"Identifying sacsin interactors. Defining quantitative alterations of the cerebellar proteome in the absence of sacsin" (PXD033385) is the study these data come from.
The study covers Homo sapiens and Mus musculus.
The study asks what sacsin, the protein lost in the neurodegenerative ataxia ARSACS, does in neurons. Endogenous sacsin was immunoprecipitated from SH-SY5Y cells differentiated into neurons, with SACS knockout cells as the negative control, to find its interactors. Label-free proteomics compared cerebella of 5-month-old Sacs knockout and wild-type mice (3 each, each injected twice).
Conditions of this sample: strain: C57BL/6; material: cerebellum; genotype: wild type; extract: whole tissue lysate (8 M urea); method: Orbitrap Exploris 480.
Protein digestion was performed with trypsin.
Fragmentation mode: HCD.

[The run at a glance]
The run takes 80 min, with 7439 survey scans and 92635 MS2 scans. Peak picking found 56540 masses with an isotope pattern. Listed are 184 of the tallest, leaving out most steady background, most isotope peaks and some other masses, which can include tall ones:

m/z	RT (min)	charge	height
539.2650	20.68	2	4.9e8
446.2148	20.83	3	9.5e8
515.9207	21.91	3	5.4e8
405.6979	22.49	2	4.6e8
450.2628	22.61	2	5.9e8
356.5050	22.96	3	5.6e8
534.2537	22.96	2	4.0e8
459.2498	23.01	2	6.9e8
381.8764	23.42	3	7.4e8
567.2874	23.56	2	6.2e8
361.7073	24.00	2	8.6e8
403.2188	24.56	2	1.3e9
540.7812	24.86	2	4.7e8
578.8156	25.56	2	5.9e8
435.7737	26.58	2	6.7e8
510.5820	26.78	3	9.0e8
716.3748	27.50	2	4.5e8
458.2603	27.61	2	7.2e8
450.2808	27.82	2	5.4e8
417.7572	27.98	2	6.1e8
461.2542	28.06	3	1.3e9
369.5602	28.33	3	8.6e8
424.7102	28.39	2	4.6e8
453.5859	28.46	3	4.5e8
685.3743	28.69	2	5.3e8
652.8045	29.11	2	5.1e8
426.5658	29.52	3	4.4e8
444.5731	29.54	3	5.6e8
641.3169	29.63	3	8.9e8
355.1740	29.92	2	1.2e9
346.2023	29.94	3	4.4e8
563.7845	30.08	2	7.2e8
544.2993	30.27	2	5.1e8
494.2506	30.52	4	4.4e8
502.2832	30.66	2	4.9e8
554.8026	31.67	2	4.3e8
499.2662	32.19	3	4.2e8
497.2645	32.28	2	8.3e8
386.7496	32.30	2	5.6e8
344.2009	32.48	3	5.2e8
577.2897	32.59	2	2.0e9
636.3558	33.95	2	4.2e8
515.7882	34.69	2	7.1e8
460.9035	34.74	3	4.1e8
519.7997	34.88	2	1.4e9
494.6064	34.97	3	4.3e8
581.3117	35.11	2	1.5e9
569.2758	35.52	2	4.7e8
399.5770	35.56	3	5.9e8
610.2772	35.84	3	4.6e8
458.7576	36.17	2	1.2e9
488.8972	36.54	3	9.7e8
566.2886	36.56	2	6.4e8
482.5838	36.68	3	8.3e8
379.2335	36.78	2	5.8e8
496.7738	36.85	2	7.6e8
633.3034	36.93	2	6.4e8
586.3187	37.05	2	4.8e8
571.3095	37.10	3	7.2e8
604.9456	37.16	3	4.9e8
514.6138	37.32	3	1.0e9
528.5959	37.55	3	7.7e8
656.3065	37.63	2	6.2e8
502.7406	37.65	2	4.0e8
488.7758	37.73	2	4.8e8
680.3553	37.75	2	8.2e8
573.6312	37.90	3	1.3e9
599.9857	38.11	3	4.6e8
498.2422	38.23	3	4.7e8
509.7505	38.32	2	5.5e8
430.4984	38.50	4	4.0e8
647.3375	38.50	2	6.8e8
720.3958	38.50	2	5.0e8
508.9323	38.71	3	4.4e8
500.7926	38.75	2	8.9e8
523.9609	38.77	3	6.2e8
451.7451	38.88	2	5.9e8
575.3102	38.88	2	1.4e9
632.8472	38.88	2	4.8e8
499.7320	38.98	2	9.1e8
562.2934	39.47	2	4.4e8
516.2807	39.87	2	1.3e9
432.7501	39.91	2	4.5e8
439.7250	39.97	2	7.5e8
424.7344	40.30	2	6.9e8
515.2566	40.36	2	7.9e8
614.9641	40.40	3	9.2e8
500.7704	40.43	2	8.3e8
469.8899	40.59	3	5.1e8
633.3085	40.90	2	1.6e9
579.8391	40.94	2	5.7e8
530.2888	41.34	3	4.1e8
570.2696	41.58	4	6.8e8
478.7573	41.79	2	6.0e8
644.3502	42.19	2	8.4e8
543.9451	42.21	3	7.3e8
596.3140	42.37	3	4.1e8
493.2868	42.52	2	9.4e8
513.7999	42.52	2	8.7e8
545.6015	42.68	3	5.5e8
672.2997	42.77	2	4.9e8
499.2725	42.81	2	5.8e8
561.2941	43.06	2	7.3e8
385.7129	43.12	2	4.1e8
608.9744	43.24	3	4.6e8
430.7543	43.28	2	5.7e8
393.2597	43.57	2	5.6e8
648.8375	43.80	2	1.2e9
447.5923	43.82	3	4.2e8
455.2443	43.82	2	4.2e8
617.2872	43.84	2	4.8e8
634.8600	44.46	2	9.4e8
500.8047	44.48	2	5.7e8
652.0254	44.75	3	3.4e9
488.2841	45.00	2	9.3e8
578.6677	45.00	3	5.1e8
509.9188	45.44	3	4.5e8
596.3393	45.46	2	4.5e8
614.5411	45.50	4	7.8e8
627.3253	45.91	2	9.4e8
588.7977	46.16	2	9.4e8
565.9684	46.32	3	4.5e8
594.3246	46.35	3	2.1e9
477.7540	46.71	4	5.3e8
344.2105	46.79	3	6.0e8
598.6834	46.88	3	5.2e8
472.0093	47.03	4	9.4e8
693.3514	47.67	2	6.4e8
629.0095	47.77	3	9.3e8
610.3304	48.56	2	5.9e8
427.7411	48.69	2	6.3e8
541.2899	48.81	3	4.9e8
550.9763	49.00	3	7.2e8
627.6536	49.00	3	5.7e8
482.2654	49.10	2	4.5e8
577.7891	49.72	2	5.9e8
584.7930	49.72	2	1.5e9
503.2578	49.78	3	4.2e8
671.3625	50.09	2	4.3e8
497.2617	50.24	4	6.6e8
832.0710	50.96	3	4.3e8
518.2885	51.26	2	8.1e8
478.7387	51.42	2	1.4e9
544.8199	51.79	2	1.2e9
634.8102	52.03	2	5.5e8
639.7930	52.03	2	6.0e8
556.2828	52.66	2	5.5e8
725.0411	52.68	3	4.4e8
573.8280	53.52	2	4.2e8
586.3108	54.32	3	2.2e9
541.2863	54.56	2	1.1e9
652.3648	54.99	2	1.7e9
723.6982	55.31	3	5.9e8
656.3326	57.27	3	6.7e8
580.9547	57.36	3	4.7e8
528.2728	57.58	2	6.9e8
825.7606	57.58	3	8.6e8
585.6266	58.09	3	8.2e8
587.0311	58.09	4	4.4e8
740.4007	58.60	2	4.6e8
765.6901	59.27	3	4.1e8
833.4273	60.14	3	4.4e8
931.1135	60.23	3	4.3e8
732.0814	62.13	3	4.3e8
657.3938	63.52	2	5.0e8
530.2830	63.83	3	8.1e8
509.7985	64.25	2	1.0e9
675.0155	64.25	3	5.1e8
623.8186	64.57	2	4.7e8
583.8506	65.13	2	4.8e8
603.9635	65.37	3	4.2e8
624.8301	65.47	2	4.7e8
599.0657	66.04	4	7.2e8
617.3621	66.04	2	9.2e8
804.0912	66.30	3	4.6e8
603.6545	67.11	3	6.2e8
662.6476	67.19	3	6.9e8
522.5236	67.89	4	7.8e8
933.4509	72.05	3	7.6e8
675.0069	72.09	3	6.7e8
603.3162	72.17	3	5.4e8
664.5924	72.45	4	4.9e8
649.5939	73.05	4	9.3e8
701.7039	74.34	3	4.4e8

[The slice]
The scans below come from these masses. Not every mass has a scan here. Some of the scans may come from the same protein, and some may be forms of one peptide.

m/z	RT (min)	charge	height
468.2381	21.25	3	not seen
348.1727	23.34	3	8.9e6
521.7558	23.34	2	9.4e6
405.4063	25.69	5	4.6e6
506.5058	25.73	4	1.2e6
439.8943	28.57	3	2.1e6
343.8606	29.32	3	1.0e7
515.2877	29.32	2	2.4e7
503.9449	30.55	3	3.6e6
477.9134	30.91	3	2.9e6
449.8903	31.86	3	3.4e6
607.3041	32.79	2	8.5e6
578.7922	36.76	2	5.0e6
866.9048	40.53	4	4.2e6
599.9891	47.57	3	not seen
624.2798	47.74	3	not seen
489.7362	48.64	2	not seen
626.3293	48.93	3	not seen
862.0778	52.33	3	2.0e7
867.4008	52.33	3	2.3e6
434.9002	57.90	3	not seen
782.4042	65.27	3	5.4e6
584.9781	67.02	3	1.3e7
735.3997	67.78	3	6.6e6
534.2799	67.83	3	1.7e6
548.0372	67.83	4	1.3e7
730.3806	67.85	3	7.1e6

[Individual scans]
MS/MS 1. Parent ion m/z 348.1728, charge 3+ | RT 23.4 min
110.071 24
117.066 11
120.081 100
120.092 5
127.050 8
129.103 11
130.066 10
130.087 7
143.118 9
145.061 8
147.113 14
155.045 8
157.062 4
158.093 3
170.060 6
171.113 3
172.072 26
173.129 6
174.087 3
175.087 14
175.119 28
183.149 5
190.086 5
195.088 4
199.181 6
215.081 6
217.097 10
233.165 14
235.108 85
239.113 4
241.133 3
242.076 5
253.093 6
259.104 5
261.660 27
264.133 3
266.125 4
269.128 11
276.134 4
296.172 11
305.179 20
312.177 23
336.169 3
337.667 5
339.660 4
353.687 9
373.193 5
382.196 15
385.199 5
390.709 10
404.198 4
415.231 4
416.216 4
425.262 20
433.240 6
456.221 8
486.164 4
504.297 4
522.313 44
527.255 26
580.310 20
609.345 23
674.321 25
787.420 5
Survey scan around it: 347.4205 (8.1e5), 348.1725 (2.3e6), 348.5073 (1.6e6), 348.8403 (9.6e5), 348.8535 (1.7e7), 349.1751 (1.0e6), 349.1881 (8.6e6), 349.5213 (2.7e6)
Proposed peptide: DFGNSPLHR
Certainty: 0.99
Identified fragments: 120.081 [imm. F], 235.108 [a2], 522.313 [y4], 175.119 [y1], 261.660 [y4^2+], 172.072 [int(GN)], 110.071 [imm. H], 609.345 [y5], 312.177 [y2], 305.179 [y5^2+], 425.262 [y3], 382.196 [y7-17^2+], 296.172 [y5-18^2+], 390.709 [y7^2+], 353.687 [y6-17^2+], 259.104 [int(GNS)], 158.093 [y1-17]

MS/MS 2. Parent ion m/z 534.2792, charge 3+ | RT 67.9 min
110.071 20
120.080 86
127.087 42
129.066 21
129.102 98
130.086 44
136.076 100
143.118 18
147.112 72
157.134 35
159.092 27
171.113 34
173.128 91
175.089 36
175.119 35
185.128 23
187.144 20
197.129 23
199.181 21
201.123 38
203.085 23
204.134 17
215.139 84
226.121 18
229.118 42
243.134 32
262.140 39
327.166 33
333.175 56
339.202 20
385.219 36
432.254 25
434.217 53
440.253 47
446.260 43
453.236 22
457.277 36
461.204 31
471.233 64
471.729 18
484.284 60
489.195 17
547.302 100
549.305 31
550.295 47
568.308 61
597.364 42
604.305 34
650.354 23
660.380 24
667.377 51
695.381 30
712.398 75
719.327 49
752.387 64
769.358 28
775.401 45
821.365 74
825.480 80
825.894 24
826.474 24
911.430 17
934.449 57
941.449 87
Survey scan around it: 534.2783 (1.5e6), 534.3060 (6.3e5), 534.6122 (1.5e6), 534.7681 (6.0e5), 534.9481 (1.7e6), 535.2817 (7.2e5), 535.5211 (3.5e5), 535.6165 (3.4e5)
Proposed peptide: PGLRVDGMDILC[+57.0215]VR
Certainty: 0.99
Identified fragments: 547.302 [y4], 941.449 [b9], 752.387 [y13^2+], 471.233 [b9^2+], 434.217 [y3], 775.401 [y6], 127.087 [a2], 175.119 [y1], 695.381 [b7], 660.380 [y5]

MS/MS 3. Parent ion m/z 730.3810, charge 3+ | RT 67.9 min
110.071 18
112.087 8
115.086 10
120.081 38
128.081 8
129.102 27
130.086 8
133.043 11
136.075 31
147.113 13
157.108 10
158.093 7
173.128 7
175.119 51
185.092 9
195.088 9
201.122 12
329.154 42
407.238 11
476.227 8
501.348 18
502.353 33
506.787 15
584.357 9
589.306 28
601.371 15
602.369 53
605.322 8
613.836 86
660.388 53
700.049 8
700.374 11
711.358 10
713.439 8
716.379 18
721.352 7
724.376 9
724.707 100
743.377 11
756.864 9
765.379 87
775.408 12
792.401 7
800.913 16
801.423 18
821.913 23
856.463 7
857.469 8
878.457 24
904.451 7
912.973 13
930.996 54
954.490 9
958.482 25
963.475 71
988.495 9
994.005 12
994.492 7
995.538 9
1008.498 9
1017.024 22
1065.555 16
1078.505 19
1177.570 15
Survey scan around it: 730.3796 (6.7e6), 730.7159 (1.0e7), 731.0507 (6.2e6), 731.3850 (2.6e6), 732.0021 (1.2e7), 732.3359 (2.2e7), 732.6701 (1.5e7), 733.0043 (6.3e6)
Compared with scan 2, this peptide measures about 588.31 Da heavier. The two peak together, so the shorter may have broken off the longer in the ion source. The peaks in common include scan 2's y1, y5 and y6. Moved by the same mass, divided by the ion's charge: scan 2's b9^2+ to 765.379 (b14^2+ here).
Proposed peptide: RGDFIPGLRVDGMDILC[+57.0215]VR
Certainty: 0.99
Identified fragments: 724.707 [precursor-17^3+], 765.379 [b14^2+], 613.836 [b11^2+], 963.475 [y8], 930.996 [y16^2+], 660.388 [y5], 175.119 [y1], 329.154 [b3], 120.081 [imm. F], 589.306 [b5], 958.482 [b17^2+], 878.457 [b16^2+], 821.913 [b15^2+], 1017.024 [y18^2+], 1078.505 [y9], 800.913 [y14^2+], 1177.570 [y10], 506.787 [b9^2+], 775.408 [y6], 133.043 [imm. C(cam)], 743.377 [b7], 157.108 [y1-18], 1008.498 [y18-17^2+], 724.376 [precursor-18^3+], 756.864 [b14-17^2+], 995.538 [b9-17], 988.495 [y17^2+], 857.469 [y15^2+], 476.227 [b4], 112.087 [imm. R-17], 605.322 [b11-17^2+], 158.093 [y1-17], 856.463 [b8], 792.401 [y14-17^2+]

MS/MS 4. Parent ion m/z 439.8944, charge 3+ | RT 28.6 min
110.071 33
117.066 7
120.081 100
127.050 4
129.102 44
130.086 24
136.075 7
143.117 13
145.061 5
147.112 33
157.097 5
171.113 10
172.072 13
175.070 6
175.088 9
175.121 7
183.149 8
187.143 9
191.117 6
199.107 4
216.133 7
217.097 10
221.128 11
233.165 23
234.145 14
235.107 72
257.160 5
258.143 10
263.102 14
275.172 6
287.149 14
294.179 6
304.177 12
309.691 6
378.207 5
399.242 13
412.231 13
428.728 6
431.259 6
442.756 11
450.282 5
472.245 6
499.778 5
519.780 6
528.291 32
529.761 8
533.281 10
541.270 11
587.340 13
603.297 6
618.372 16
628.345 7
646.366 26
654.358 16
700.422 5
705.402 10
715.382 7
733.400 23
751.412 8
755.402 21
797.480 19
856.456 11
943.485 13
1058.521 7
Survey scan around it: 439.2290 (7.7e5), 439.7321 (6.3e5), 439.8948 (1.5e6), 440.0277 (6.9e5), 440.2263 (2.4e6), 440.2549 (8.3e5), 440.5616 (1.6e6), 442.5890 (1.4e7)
Against scan 1, this peptide measures about 275.16 Da heavier. Shifted by that mass, divided by the ion's charge: scan 1's y1 to 450.282 (y3 here), y2 to 587.340 (y4 here), y3 to 700.422 (y5 here), y4 to 797.480 (y6 here), y4^2+ to 399.242 (y6^2+ here).
Proposed peptide: DFGNSPLHRFK
Certainty: 0.99
Identified fragments: 120.081 [imm. F], 235.107 [a2], 129.102 [y1-18], 147.112 [y1], 110.071 [imm. H], 528.291 [y9^2+], 130.086 [y1-17], 797.480 [y6], 263.102 [b2], 172.072 [int(GN)], 399.242 [y6^2+], 587.340 [y4], 304.177 [int(RF)], 442.756 [y7^2+], 519.780 [y9-17^2+], 294.179 [y2], 499.778 [y8^2+], 450.282 [y3], 700.422 [y5]

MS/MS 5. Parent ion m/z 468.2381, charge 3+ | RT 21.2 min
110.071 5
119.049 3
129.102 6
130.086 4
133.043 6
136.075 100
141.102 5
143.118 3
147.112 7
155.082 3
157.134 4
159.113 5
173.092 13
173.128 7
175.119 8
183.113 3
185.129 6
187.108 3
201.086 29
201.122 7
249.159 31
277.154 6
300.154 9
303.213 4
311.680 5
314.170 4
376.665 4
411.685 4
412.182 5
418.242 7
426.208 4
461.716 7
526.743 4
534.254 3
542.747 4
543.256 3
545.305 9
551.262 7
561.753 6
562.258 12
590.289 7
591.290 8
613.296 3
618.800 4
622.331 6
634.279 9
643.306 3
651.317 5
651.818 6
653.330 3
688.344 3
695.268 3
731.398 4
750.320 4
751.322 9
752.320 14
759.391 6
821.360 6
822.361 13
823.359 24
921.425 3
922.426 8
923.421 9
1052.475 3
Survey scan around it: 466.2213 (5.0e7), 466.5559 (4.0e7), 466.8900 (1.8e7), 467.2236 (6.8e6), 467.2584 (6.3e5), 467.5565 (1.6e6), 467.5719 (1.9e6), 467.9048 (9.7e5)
Proposed peptide: VSINNNHGNLYR as its M+2 isotope
Certainty: 0.65
Could also be: other 0.35
Identified fragments: 136.075 [imm. Y], 175.119 [y1], 551.262 [y9^2+], 759.391 [y6], 622.331 [y5], 651.818 [y11^2+ isotope], 159.113 [a2], 110.071 [imm. H], 651.317 [y11^2+], 542.747 [y9-17^2+], 187.108 [b2]

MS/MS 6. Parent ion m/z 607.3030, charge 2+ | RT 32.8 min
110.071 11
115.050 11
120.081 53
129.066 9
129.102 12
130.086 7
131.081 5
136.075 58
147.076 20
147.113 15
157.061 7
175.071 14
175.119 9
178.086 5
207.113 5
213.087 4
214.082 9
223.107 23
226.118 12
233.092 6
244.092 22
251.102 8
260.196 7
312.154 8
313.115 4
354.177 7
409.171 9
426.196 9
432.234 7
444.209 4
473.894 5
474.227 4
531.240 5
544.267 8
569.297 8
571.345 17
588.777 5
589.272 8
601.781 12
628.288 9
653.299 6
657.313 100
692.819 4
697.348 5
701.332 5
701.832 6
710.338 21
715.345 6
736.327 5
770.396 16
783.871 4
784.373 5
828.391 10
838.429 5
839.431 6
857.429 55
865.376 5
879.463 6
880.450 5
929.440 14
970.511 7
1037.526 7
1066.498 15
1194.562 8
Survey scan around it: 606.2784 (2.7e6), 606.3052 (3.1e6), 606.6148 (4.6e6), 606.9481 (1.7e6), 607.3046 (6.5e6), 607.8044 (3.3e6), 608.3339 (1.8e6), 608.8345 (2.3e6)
Proposed peptide: GGEISIPC[+57.0215]QPR
Certainty: 0.99
Identified fragments: 657.313 [y5], 857.429 [y7], 244.092 [b3], 770.396 [y6], 115.050 [b2], 175.119 [y1], 426.196 [b5-18], 970.511 [y8], 444.209 [b5]
Likely co-fragmented peptide: DAKTDPPIIEGNMESAK, 3+, precursor 605.96. Ions: 147.113 [y1], 531.240 [b5], 628.288 [b6], 736.327 [y7], 838.429 [b8], 865.376 [y8]

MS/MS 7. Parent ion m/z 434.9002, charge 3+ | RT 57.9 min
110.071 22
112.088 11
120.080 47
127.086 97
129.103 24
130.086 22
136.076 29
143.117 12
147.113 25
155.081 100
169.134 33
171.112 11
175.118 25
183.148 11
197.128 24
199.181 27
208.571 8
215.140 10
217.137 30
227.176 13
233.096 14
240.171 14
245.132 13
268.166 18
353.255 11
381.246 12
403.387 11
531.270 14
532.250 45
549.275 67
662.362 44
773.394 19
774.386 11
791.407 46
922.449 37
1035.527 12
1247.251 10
Proposed peptide: GPILMELQT[-18.0106]YR
Certainty: 0.85
Could also be: other 0.15
Identified fragments: 155.081 [b2], 127.086 [a2], 549.275 [y4], 791.407 [y6], 532.250 [y4-17], 662.362 [y5], 922.449 [y7], 217.137 [int(LM-28)], 136.076 [imm. Y], 199.181 [int(IL-28)], 175.118 [y1], 773.394 [y6-18], 268.166 [b3], 531.270 [y4-18], 240.171 [a3], 245.132 [int(LM)], 227.176 [int(IL)], 381.246 [b4], 1035.527 [y8], 774.386 [y6-17], 353.255 [a4], 112.088 [imm. R-17]

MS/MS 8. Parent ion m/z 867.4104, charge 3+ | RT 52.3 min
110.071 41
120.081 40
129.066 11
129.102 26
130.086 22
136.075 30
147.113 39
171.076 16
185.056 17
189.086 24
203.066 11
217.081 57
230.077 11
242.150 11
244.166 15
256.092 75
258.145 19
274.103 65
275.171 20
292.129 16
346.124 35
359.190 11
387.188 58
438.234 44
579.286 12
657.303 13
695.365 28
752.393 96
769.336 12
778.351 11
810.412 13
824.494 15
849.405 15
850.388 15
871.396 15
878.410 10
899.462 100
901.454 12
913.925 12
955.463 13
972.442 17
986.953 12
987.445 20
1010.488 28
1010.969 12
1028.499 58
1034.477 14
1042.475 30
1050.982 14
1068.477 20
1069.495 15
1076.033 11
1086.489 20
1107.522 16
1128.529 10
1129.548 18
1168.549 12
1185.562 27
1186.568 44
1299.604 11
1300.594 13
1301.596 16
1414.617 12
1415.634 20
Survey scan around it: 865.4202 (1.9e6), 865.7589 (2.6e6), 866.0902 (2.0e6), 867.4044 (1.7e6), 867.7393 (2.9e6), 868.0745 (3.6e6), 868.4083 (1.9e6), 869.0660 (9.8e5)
Proposed peptide: DSALIQMADGNQSQLAM[+15.9949]NHLNGQK
Certainty: 0.90
Identified fragments: 256.092 [b3-18], 274.103 [b3], 387.188 [b4], 1028.499 [y9], 110.071 [imm. H], 147.113 [y1], 1042.475 [y19-17^2+], 129.102 [y1-18], 130.086 [y1-17], 275.171 [y2], 258.145 [y2-17], 185.056 [b2-18], 1107.522 [y20^2+], 1069.495 [b20-17^2+], 1050.982 [y19^2+], 986.953 [y18^2+], 359.190 [a4], 203.066 [b2]

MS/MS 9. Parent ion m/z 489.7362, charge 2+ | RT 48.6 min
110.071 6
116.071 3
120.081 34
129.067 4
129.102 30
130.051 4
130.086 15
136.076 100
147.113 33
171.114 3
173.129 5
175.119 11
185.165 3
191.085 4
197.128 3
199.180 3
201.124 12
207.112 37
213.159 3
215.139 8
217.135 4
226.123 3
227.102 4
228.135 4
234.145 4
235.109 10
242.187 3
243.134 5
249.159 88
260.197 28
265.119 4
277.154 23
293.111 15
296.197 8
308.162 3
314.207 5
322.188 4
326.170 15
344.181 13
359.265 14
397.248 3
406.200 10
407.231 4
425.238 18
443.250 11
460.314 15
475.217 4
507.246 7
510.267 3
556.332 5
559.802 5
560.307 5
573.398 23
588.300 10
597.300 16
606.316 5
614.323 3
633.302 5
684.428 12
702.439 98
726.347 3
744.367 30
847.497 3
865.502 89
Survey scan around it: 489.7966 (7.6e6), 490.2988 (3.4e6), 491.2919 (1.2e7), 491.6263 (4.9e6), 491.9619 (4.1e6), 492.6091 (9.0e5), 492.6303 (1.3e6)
Proposed peptide: SFFSSTFR
Certainty: 0.98
Identified fragments: 207.112 [a2], 120.081 [imm. F], 744.367 [y6], 597.300 [y5], 175.119 [y1], 235.109 [b2], 322.188 [y2], 510.267 [y4]

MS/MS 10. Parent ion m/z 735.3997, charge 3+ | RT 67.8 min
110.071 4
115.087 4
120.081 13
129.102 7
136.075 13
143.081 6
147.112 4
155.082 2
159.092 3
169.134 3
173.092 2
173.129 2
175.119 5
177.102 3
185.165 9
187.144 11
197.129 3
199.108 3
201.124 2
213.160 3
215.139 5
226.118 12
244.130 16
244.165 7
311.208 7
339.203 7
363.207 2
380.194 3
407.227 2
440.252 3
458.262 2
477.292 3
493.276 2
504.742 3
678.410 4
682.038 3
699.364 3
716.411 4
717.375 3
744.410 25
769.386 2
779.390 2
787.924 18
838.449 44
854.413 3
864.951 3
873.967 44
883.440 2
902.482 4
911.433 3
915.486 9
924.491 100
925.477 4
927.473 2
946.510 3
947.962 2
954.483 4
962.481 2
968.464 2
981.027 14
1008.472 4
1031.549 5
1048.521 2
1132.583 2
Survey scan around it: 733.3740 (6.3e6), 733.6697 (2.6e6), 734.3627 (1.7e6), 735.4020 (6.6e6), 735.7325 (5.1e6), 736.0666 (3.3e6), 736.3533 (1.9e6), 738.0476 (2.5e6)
Proposed peptide: AATITATSPGALWGLDRVTFR
Certainty: 0.90
Identified fragments: 924.491 [y17^2+], 873.967 [y16^2+], 838.449 [y15^2+], 744.410 [y13^2+], 787.924 [y14^2+], 244.130 [b3], 981.027 [y18^2+], 120.081 [imm. F], 226.118 [b3-18], 187.144 [int(TI-28)], 915.486 [y17-18^2+], 339.203 [b4-18], 143.081 [b2], 175.119 [y1], 215.139 [int(TI)], 1031.549 [y19^2+], 115.087 [a2], 678.410 [y5], 197.129 [int(TI-18)], 440.252 [b5-18], 717.375 [b8], 159.092 [imm. W], 699.364 [b8-18], 946.510 [y8-17], 201.124 [int(VT)], 173.092 [int(AT)], 173.129 [int(VT-28)], 458.262 [b5], 1132.583 [y9-17], 155.082 [int(PG)]

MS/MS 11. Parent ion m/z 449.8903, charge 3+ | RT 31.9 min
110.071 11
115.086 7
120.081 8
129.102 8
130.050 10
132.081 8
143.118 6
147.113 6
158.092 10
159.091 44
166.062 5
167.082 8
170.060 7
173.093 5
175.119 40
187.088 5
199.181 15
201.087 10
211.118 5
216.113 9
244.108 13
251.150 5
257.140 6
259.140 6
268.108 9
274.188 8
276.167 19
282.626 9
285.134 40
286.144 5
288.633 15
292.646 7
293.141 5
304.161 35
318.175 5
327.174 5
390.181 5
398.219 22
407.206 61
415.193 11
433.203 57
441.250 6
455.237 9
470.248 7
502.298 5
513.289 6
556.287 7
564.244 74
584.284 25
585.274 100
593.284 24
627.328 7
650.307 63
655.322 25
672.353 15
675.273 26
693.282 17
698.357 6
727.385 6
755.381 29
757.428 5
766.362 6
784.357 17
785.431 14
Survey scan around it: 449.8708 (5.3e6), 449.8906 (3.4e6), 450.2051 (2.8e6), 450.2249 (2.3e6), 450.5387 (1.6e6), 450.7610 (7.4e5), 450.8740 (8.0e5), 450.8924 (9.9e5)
Proposed peptide: ARQGGDLGWMTR
Certainty: 0.99
Identified fragments: 585.274 [b6], 650.307 [y5], 407.206 [y3], 159.091 [imm. W], 175.119 [y1], 755.381 [b8], 593.284 [y4], 276.167 [y2], 288.633 [y4-17^2+], 244.108 [int(GW)], 158.092 [y1-17], 216.113 [int(GW-28)], 470.248 [b5], 698.357 [b7], 259.140 [y2-17], 727.385 [a8], 211.118 [b2-17], 390.181 [y3-17], 293.141 [b6^2+]
Likely co-fragmented peptide: FHLGEAEMEER, 3+, precursor 449.87. Ions: 285.134 [b2], 304.161 [y2], 398.219 [b3], 433.203 [y3], 455.237 [b4], 564.244 [y4], 584.284 [b5], 655.322 [b6], 693.282 [y5], 784.357 [b7]

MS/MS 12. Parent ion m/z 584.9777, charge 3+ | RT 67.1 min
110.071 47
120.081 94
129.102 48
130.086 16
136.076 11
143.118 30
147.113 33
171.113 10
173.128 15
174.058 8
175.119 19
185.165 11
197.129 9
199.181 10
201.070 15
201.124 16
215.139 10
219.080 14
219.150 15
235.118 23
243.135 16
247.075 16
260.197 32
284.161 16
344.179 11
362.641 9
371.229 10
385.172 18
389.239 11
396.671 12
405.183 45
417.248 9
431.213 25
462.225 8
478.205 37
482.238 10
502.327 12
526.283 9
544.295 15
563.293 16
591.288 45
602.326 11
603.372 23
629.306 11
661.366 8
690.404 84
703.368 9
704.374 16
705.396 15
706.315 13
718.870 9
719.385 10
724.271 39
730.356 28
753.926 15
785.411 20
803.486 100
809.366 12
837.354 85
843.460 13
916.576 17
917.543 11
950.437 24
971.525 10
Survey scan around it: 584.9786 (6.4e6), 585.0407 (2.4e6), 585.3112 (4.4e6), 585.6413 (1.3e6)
Proposed peptide: MDPHENILLSTLEIK
Certainty: 0.99
Identified fragments: 803.486 [y7], 837.354 [b7], 690.404 [y6], 129.102 [y1-18], 110.071 [imm. H], 591.288 [int(PHENI)], 724.271 [b6], 478.205 [int(PHEN)], 147.113 [y1], 260.197 [y2], 431.213 [int(STLE)], 950.437 [b8], 603.372 [y5], 235.118 [int(PH)], 916.576 [y8], 243.135 [int(LE)], 247.075 [b2], 130.086 [y1-17], 201.124 [int(LS)], 704.374 [int(PHENIL)], 753.926 [y13^2+], 705.396 [y12^2+], 173.128 [int(LS-28)], 219.080 [a2], 809.366 [a7], 502.327 [y4], 389.239 [y3], 344.179 [int(TLE)], 215.139 [int(TL)], 371.229 [y3-18], 197.129 [int(TL-18)], 362.641 [b6^2+]

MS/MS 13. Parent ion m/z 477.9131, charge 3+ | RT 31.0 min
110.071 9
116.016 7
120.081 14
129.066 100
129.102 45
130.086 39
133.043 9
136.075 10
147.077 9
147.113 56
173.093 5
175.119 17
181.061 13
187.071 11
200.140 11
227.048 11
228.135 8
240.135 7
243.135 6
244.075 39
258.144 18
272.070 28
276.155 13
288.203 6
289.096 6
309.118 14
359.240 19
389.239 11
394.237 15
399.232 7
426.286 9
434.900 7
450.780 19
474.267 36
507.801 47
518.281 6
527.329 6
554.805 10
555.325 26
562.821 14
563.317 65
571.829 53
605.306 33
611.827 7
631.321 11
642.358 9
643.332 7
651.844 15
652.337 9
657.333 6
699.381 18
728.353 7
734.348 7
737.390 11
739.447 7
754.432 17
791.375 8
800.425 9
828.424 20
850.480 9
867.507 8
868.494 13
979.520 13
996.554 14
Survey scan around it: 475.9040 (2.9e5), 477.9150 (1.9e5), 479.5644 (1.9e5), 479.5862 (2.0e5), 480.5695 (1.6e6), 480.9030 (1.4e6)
Proposed peptide: EC[+57.0215]QNLRLELEK
Certainty: 0.99
Identified fragments: 563.317 [y9-17^2+], 147.113 [y1], 571.829 [y9^2+], 507.801 [y8^2+], 129.102 [y1-18], 130.086 [y1-17], 272.070 [b2-18], 450.780 [y7^2+], 258.144 [y2-18], 394.237 [y6^2+], 651.844 [y10^2+], 562.821 [y9-18^2+], 276.155 [y2], 389.239 [y3], 133.043 [imm. C(cam)], 434.900 [y10^3+], 643.332 [y10-17^2+], 399.232 [int(RLE)], 518.281 [y4]

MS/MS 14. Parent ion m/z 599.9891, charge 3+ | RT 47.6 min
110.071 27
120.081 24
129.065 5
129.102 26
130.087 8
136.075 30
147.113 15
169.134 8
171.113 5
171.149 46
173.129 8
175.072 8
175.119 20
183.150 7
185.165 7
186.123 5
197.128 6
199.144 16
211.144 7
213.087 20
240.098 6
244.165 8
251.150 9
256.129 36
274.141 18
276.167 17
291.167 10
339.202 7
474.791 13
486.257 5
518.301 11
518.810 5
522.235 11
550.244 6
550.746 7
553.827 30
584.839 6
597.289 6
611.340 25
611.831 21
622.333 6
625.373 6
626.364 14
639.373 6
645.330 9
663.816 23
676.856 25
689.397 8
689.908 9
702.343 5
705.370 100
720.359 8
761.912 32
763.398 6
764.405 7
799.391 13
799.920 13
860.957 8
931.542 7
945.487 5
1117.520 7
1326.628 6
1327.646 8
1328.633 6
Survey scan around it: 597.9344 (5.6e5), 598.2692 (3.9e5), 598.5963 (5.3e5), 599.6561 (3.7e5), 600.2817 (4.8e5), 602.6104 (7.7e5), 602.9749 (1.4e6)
Proposed peptide: SSVLGMDASPVIPRPGGR as its M+2 isotope
Certainty: 0.99
Identified fragments: 705.370 [y14^2+], 256.129 [b3-18], 761.912 [y15^2+], 553.827 [y11^2+], 611.340 [y12^2+], 676.856 [y13^2+], 175.119 [y1], 274.141 [b3], 474.791 [y9^2+], 518.301 [y10^2+], 175.072 [b2], 931.542 [y9-17], 622.333 [y6-17], 639.373 [y6]

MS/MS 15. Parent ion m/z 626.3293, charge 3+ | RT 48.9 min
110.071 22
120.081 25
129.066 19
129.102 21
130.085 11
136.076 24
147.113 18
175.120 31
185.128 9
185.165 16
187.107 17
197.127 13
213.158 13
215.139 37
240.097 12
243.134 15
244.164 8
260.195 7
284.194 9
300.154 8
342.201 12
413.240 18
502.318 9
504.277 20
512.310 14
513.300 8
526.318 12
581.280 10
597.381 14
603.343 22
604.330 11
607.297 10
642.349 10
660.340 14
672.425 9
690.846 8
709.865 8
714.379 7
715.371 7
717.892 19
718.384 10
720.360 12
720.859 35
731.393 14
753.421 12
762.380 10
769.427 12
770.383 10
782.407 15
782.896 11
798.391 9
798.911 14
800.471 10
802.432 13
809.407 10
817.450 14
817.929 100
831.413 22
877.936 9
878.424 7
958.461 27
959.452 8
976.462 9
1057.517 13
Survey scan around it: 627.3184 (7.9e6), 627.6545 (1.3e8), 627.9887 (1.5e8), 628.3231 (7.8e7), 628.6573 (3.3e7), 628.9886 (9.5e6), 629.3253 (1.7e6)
Proposed peptide: EIAETRFEVAQVESLR
Certainty: 0.99
Identified fragments: 817.929 [y14^2+], 215.139 [a2], 175.120 [y1], 958.461 [b8-18], 120.081 [imm. F], 603.343 [y5], 504.277 [y4], 717.892 [y12^2+], 782.407 [y13^2+], 243.134 [b2], 731.393 [y6], 802.432 [y7], 1057.517 [b9-18], 809.407 [y14-17^2+], 976.462 [b8], 300.154 [int(EVA)], 959.452 [b8-17], 714.379 [y6-17]

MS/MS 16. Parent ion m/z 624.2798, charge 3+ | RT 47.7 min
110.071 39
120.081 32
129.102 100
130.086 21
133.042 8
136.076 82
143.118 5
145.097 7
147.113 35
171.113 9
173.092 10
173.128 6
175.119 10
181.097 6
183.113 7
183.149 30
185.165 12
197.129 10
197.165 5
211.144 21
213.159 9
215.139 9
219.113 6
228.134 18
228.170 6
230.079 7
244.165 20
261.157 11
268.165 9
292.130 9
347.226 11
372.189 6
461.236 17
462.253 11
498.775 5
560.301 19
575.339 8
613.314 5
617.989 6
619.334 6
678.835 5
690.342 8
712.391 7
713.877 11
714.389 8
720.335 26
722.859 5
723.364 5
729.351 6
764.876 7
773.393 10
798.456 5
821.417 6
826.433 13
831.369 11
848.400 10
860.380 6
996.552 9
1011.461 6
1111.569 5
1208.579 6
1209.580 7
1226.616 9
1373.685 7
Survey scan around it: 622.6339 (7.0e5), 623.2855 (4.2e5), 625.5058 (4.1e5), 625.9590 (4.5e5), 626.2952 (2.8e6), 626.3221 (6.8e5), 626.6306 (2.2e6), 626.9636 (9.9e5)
Proposed peptide: LNLEDSGMYQC[+57.0215]VAENK
Certainty: 0.99
Identified fragments: 129.102 [y1-18], 136.076 [imm. Y], 147.113 [y1], 720.335 [y6], 130.086 [y1-17], 560.301 [y5], 228.134 [b2], 461.236 [y4], 831.369 [y7-17], 261.157 [y2], 848.400 [y7], 133.042 [imm. C(cam)], 860.380 [b8], 1011.461 [y8], 729.351 [b7], 372.189 [y3-18]

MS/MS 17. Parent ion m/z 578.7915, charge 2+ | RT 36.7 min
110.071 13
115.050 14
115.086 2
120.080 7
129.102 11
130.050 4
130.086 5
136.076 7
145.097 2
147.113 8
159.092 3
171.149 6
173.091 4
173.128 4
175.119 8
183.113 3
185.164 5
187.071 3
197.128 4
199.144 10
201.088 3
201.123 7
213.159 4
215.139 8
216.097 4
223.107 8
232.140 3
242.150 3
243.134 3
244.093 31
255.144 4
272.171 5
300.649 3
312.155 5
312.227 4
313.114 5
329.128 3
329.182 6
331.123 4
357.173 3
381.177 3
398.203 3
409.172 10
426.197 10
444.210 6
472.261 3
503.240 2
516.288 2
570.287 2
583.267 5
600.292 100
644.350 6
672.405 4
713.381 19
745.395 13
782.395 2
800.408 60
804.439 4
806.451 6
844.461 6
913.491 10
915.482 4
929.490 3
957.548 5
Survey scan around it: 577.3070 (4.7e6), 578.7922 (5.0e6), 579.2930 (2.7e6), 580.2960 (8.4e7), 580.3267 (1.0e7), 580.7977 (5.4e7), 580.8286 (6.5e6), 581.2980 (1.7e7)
Against scan 6, the neutral mass is about 57.02 Da lighter. Shared peaks include that scan's b2, b3, b5 and y1. Shifted by that mass: scan 6's y5 to 600.292, y6 to 713.381, y7 to 800.408, y8 to 913.491.
Proposed peptide: GGEISIPCQPR
Certainty: 0.99
Identified fragments: 600.292 [y5], 800.408 [y7], 244.093 [b3], 713.381 [y6], 115.050 [b2], 426.197 [b5-18], 913.491 [y8], 175.119 [y1], 215.139 [int(EI-28)], 201.123 [int(IS)], 329.182 [a4], 444.210 [b5], 272.171 [y2], 583.267 [y5-17], 255.144 [y2-17], 173.128 [int(IS-28)], 216.097 [a3], 329.128 [int(PCQ)], 357.173 [b4], 243.134 [int(EI)], 300.649 [y5^2+], 187.071 [int(GE)], 183.113 [int(IS-18)], 782.395 [y7-18], 503.240 [y4]

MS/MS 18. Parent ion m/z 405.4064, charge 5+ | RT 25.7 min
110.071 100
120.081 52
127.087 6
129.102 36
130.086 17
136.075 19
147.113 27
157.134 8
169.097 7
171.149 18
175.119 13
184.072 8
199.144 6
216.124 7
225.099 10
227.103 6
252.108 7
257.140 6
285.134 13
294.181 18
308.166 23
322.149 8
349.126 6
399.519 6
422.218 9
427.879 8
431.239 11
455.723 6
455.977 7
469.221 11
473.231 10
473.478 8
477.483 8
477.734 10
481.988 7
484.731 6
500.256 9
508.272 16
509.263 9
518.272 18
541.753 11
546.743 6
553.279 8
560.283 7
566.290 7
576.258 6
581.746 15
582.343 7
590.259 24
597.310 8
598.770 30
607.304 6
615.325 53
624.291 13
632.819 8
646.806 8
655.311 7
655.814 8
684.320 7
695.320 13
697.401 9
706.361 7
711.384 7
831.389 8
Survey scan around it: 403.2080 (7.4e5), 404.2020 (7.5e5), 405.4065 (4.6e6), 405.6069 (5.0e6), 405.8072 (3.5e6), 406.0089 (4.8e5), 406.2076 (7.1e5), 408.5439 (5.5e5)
Proposed peptide: VNNHFFHRENLPSHFK
Certainty: 0.90
Identified fragments: 110.071 [imm. H], 615.325 [y5], 120.081 [imm. F], 129.102 [y1-18], 147.113 [y1], 308.166 [y5^2+], 518.272 [y4], 294.181 [y2], 130.086 [y1-17], 285.134 [int(HF)], 431.239 [y3], 469.221 [int(PSHF)], 225.099 [int(SH)], 477.734 [y8-17^2+], 500.256 [y4-18], 422.218 [y10^3+], 597.310 [y5-18], 322.149 [int(PSH)], 706.361 [y11^2+], 711.384 [y6-17], 252.108 [int(NH)], 216.124 [y3^2+], 257.140 [int(HF-28)]

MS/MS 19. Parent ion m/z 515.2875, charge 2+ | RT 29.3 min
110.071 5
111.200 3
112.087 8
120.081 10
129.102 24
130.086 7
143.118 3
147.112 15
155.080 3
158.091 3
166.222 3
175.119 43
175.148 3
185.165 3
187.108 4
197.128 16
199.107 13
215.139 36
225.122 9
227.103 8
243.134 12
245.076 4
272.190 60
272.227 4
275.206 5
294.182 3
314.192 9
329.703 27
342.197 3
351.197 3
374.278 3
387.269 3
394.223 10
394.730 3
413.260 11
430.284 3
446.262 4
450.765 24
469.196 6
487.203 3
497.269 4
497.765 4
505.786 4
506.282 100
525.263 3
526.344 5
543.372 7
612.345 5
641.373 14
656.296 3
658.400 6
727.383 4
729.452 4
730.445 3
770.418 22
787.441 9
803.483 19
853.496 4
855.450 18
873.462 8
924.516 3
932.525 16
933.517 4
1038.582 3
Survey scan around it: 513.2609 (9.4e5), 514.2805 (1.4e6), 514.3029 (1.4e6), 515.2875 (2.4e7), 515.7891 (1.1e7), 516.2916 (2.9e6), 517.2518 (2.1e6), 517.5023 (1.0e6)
Proposed peptide: ELEDLVRR
Certainty: 0.99
Identified fragments: 506.282 [precursor-18^2+], 272.190 [y4^2+], 175.119 [y1], 215.139 [a2], 329.703 [y5^2+], 450.765 [y7^2+], 770.418 [y6-17], 855.450 [b7], 641.373 [y5-17], 243.134 [b2], 413.260 [y3-17], 394.223 [y6^2+], 314.192 [y2-17], 225.122 [b2-18], 787.441 [y6], 112.087 [imm. R-17], 543.372 [y4], 658.400 [y5], 469.196 [b4-18], 526.344 [y4-17], 245.076 [int(ED)], 430.284 [y3], 487.203 [b4], 158.091 [y1-17]

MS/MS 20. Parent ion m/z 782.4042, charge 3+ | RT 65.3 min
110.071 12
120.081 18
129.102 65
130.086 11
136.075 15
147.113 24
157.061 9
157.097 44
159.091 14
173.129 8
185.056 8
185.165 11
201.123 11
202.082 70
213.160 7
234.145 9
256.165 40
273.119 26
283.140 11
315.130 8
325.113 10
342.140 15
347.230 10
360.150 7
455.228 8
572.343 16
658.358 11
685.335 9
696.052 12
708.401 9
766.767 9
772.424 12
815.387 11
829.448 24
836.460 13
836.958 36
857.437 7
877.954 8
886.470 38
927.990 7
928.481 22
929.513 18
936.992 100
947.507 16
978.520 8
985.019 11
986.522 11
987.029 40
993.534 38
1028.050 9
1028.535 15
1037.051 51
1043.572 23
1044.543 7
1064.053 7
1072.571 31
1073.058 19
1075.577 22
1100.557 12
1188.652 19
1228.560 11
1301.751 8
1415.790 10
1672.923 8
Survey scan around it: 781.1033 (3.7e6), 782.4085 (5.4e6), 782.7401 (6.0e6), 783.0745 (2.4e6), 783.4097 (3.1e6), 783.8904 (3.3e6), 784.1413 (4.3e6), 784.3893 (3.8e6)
Proposed peptide: SNASLTNNQNLIQSLREDLSK
Certainty: 0.99
Identified fragments: 936.992 [y16^2+], 202.082 [b2], 129.102 [y1-18], 1037.051 [y18^2+], 993.534 [y17^2+], 886.470 [y15^2+], 1072.571 [y19^2+], 273.119 [b3], 147.113 [y1], 829.448 [y14^2+], 928.481 [y16-17^2+], 1075.577 [y9], 1188.652 [y10], 929.513 [y8-18], 947.507 [y8], 342.140 [b4-18], 1028.535 [y18-17^2+], 772.424 [y13^2+], 130.086 [y1-17], 201.123 [int(SL)], 985.019 [y17-17^2+], 1415.790 [y12], 347.230 [y3], 708.401 [y12^2+], 1028.050 [y18-18^2+], 234.145 [y2], 877.954 [b16^2+], 455.228 [b5-18], 173.129 [int(SL-28)], 185.056 [b2-17], 1301.751 [y11], 1064.053 [y19-17^2+], 927.990 [y16-18^2+], 360.150 [b4]

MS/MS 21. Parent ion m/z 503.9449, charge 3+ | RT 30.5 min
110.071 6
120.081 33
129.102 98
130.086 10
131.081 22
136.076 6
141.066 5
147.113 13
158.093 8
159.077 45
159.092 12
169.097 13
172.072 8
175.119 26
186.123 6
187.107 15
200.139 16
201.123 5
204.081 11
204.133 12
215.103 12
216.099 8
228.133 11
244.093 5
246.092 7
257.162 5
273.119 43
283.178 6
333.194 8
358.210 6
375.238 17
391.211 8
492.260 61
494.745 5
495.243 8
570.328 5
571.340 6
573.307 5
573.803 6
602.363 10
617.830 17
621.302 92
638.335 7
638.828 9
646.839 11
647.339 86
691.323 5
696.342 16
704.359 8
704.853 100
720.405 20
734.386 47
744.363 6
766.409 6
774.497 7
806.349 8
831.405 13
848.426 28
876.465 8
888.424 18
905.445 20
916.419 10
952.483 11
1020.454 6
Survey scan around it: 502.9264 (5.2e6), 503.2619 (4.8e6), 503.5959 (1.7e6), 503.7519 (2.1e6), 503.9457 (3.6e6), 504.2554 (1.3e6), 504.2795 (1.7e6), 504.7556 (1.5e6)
Proposed peptide: FKPGKWTIQYNK
Certainty: 0.90
Identified fragments: 129.102 [y1-18], 120.081 [imm. F], 131.081 [y2^2+], 617.830 [y10^2+], 147.113 [y1], 159.092 [imm. W], 952.483 [y7], 130.086 [y1-17], 136.076 [imm. Y], 766.409 [y6]

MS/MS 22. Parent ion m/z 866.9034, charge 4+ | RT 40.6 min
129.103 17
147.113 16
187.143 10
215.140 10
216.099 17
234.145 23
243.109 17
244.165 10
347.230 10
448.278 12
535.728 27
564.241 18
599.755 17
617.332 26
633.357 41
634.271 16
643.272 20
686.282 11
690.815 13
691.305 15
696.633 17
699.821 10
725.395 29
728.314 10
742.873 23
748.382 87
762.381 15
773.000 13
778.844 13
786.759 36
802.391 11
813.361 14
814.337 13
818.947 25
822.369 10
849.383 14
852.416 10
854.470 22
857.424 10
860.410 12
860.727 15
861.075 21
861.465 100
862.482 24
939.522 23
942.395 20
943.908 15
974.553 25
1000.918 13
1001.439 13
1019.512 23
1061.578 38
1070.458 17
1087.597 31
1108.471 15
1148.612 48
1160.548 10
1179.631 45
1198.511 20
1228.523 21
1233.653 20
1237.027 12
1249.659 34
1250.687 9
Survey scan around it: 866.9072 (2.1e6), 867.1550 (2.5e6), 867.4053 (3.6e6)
Proposed peptide: unidentified

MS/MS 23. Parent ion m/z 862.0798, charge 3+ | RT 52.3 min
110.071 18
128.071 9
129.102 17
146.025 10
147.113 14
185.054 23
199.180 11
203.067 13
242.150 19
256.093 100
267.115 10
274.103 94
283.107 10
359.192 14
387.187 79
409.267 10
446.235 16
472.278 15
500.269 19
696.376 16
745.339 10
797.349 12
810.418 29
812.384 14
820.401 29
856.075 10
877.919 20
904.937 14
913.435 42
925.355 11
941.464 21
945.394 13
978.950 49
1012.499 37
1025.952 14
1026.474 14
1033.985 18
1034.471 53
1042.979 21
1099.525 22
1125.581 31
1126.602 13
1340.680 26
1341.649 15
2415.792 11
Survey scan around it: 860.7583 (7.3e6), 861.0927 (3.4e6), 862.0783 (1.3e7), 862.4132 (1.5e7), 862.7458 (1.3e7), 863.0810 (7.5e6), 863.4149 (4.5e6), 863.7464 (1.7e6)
Against scan 8, the neutral mass is about 15.99 Da lighter. Shared peaks include scan 8's b2, b3, b4 and y1. Moved by the same mass, divided by the ion's charge: scan 8's y9 to 1012.499, y18^2+ to 978.950, y19^2+ to 1042.979, y20^2+ to 1099.525.
Proposed peptide: DSALIQMADGNQSQLAMNHLNGQK
Certainty: 0.99
Identified fragments: 256.093 [b3-18], 274.103 [b3], 387.187 [b4], 1034.471 [y19-17^2+], 978.950 [y18^2+], 913.435 [y17^2+], 1012.499 [y9], 1125.581 [y10], 810.418 [y7], 820.401 [y15^2+], 1340.680 [y12], 185.054 [b2-18], 1099.525 [y20^2+], 941.464 [y8], 1042.979 [y19^2+], 877.919 [y16^2+], 500.269 [b5], 242.150 [int(IQ)], 1033.985 [y19-18^2+], 110.071 [imm. H], 129.102 [y1-18], 696.376 [y6], 446.235 [y4], 472.278 [a5], 147.113 [y1], 359.192 [a4], 203.067 [b2], 856.075 [precursor-18^3+]

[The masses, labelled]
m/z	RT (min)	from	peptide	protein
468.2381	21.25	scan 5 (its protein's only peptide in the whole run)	VSINNNHGNLYR as its M+2 isotope (uncertain)	Rgl3, if the peptide is right (rests on one peptide)
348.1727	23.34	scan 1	DFGNSPLHR	Ptbp2
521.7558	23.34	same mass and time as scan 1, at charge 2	DFGNSPLHR	Ptbp2
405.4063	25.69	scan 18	VNNHFFHRENLPSHFK	Pip4k2c
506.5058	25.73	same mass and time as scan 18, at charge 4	VNNHFFHRENLPSHFK	Pip4k2c
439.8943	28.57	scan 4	DFGNSPLHRFK	Ptbp2
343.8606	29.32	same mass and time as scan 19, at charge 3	ELEDLVRR	Sirt2
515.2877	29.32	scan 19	ELEDLVRR	Sirt2
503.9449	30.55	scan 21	FKPGKWTIQYNK	Mthfd1
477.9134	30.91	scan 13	EC[+57.0215]QNLRLELEK	Tpr
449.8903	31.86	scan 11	ARQGGDLGWMTR	Pin4
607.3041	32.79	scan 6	GGEISIPC[+57.0215]QPR	Cntn2
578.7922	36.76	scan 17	GGEISIPCQPR	Cntn2
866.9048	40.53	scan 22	not assigned	-
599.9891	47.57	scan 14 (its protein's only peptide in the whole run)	SSVLGMDASPVIPRPGGR as its M+2 isotope	Exph5 (rests on one peptide)
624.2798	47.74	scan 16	LNLEDSGMYQC[+57.0215]VAENK	Cntn2
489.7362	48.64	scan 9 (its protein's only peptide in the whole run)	SFFSSTFR	Exph5 (rests on one peptide)
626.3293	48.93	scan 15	EIAETRFEVAQVESLR	Tpr
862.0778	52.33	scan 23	DSALIQMADGNQSQLAMNHLNGQK	Ptbp2
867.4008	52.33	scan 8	DSALIQMADGNQSQLAM[+15.9949]NHLNGQK	Ptbp2
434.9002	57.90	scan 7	GPILMELQT[-18.0106]YR	Pdha1 (or a close relative)
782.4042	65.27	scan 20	SNASLTNNQNLIQSLREDLSK	Tpr
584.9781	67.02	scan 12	MDPHENILLSTLEIK	Gabrb2
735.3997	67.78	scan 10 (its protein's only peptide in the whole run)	AATITATSPGALWGLDRVTFR	Prkar2b (rests on one peptide)
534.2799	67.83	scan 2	PGLRVDGMDILC[+57.0215]VR	Pdha1
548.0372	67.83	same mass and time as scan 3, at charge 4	RGDFIPGLRVDGMDILC[+57.0215]VR	Pdha1
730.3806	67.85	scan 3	RGDFIPGLRVDGMDILC[+57.0215]VR	Pdha1

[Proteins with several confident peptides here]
- Scans 1, 4, 8 and 23: 3 peptides of Polypyrimidine tract-binding protein 2 (Ptbp2, Q91Z31). These scans cover residues 376-399 and 430-440 of its 531 residues.
- Scans 2, 3 and 7: 3 peptides of Pyruvate dehydrogenase E1 component subunit alpha, somatic form, mitochondrial (Pdha1, P35486). These scans cover residues 245-263 and 278-288 of its 390 residues. 1 of the peptides could also come from a close relative.
- Scans 6, 16 and 17: 2 peptides of Contactin-2 (Cntn2, Q61330). These scans cover residues 387-402 and 435-445 of its 1040 residues.
- Scans 9 and 14: 2 peptides of Exophilin-5 (Exph5, Q0VAV2). These scans cover residues 455-462 and 1135-1152 of its 1960 residues.
- Scans 13, 15 and 20: 3 peptides of Nucleoprotein TPR (Tpr, F6ZDS4). These scans cover residues 148-158, 1282-1297 and 1459-1479 of its 2431 residues.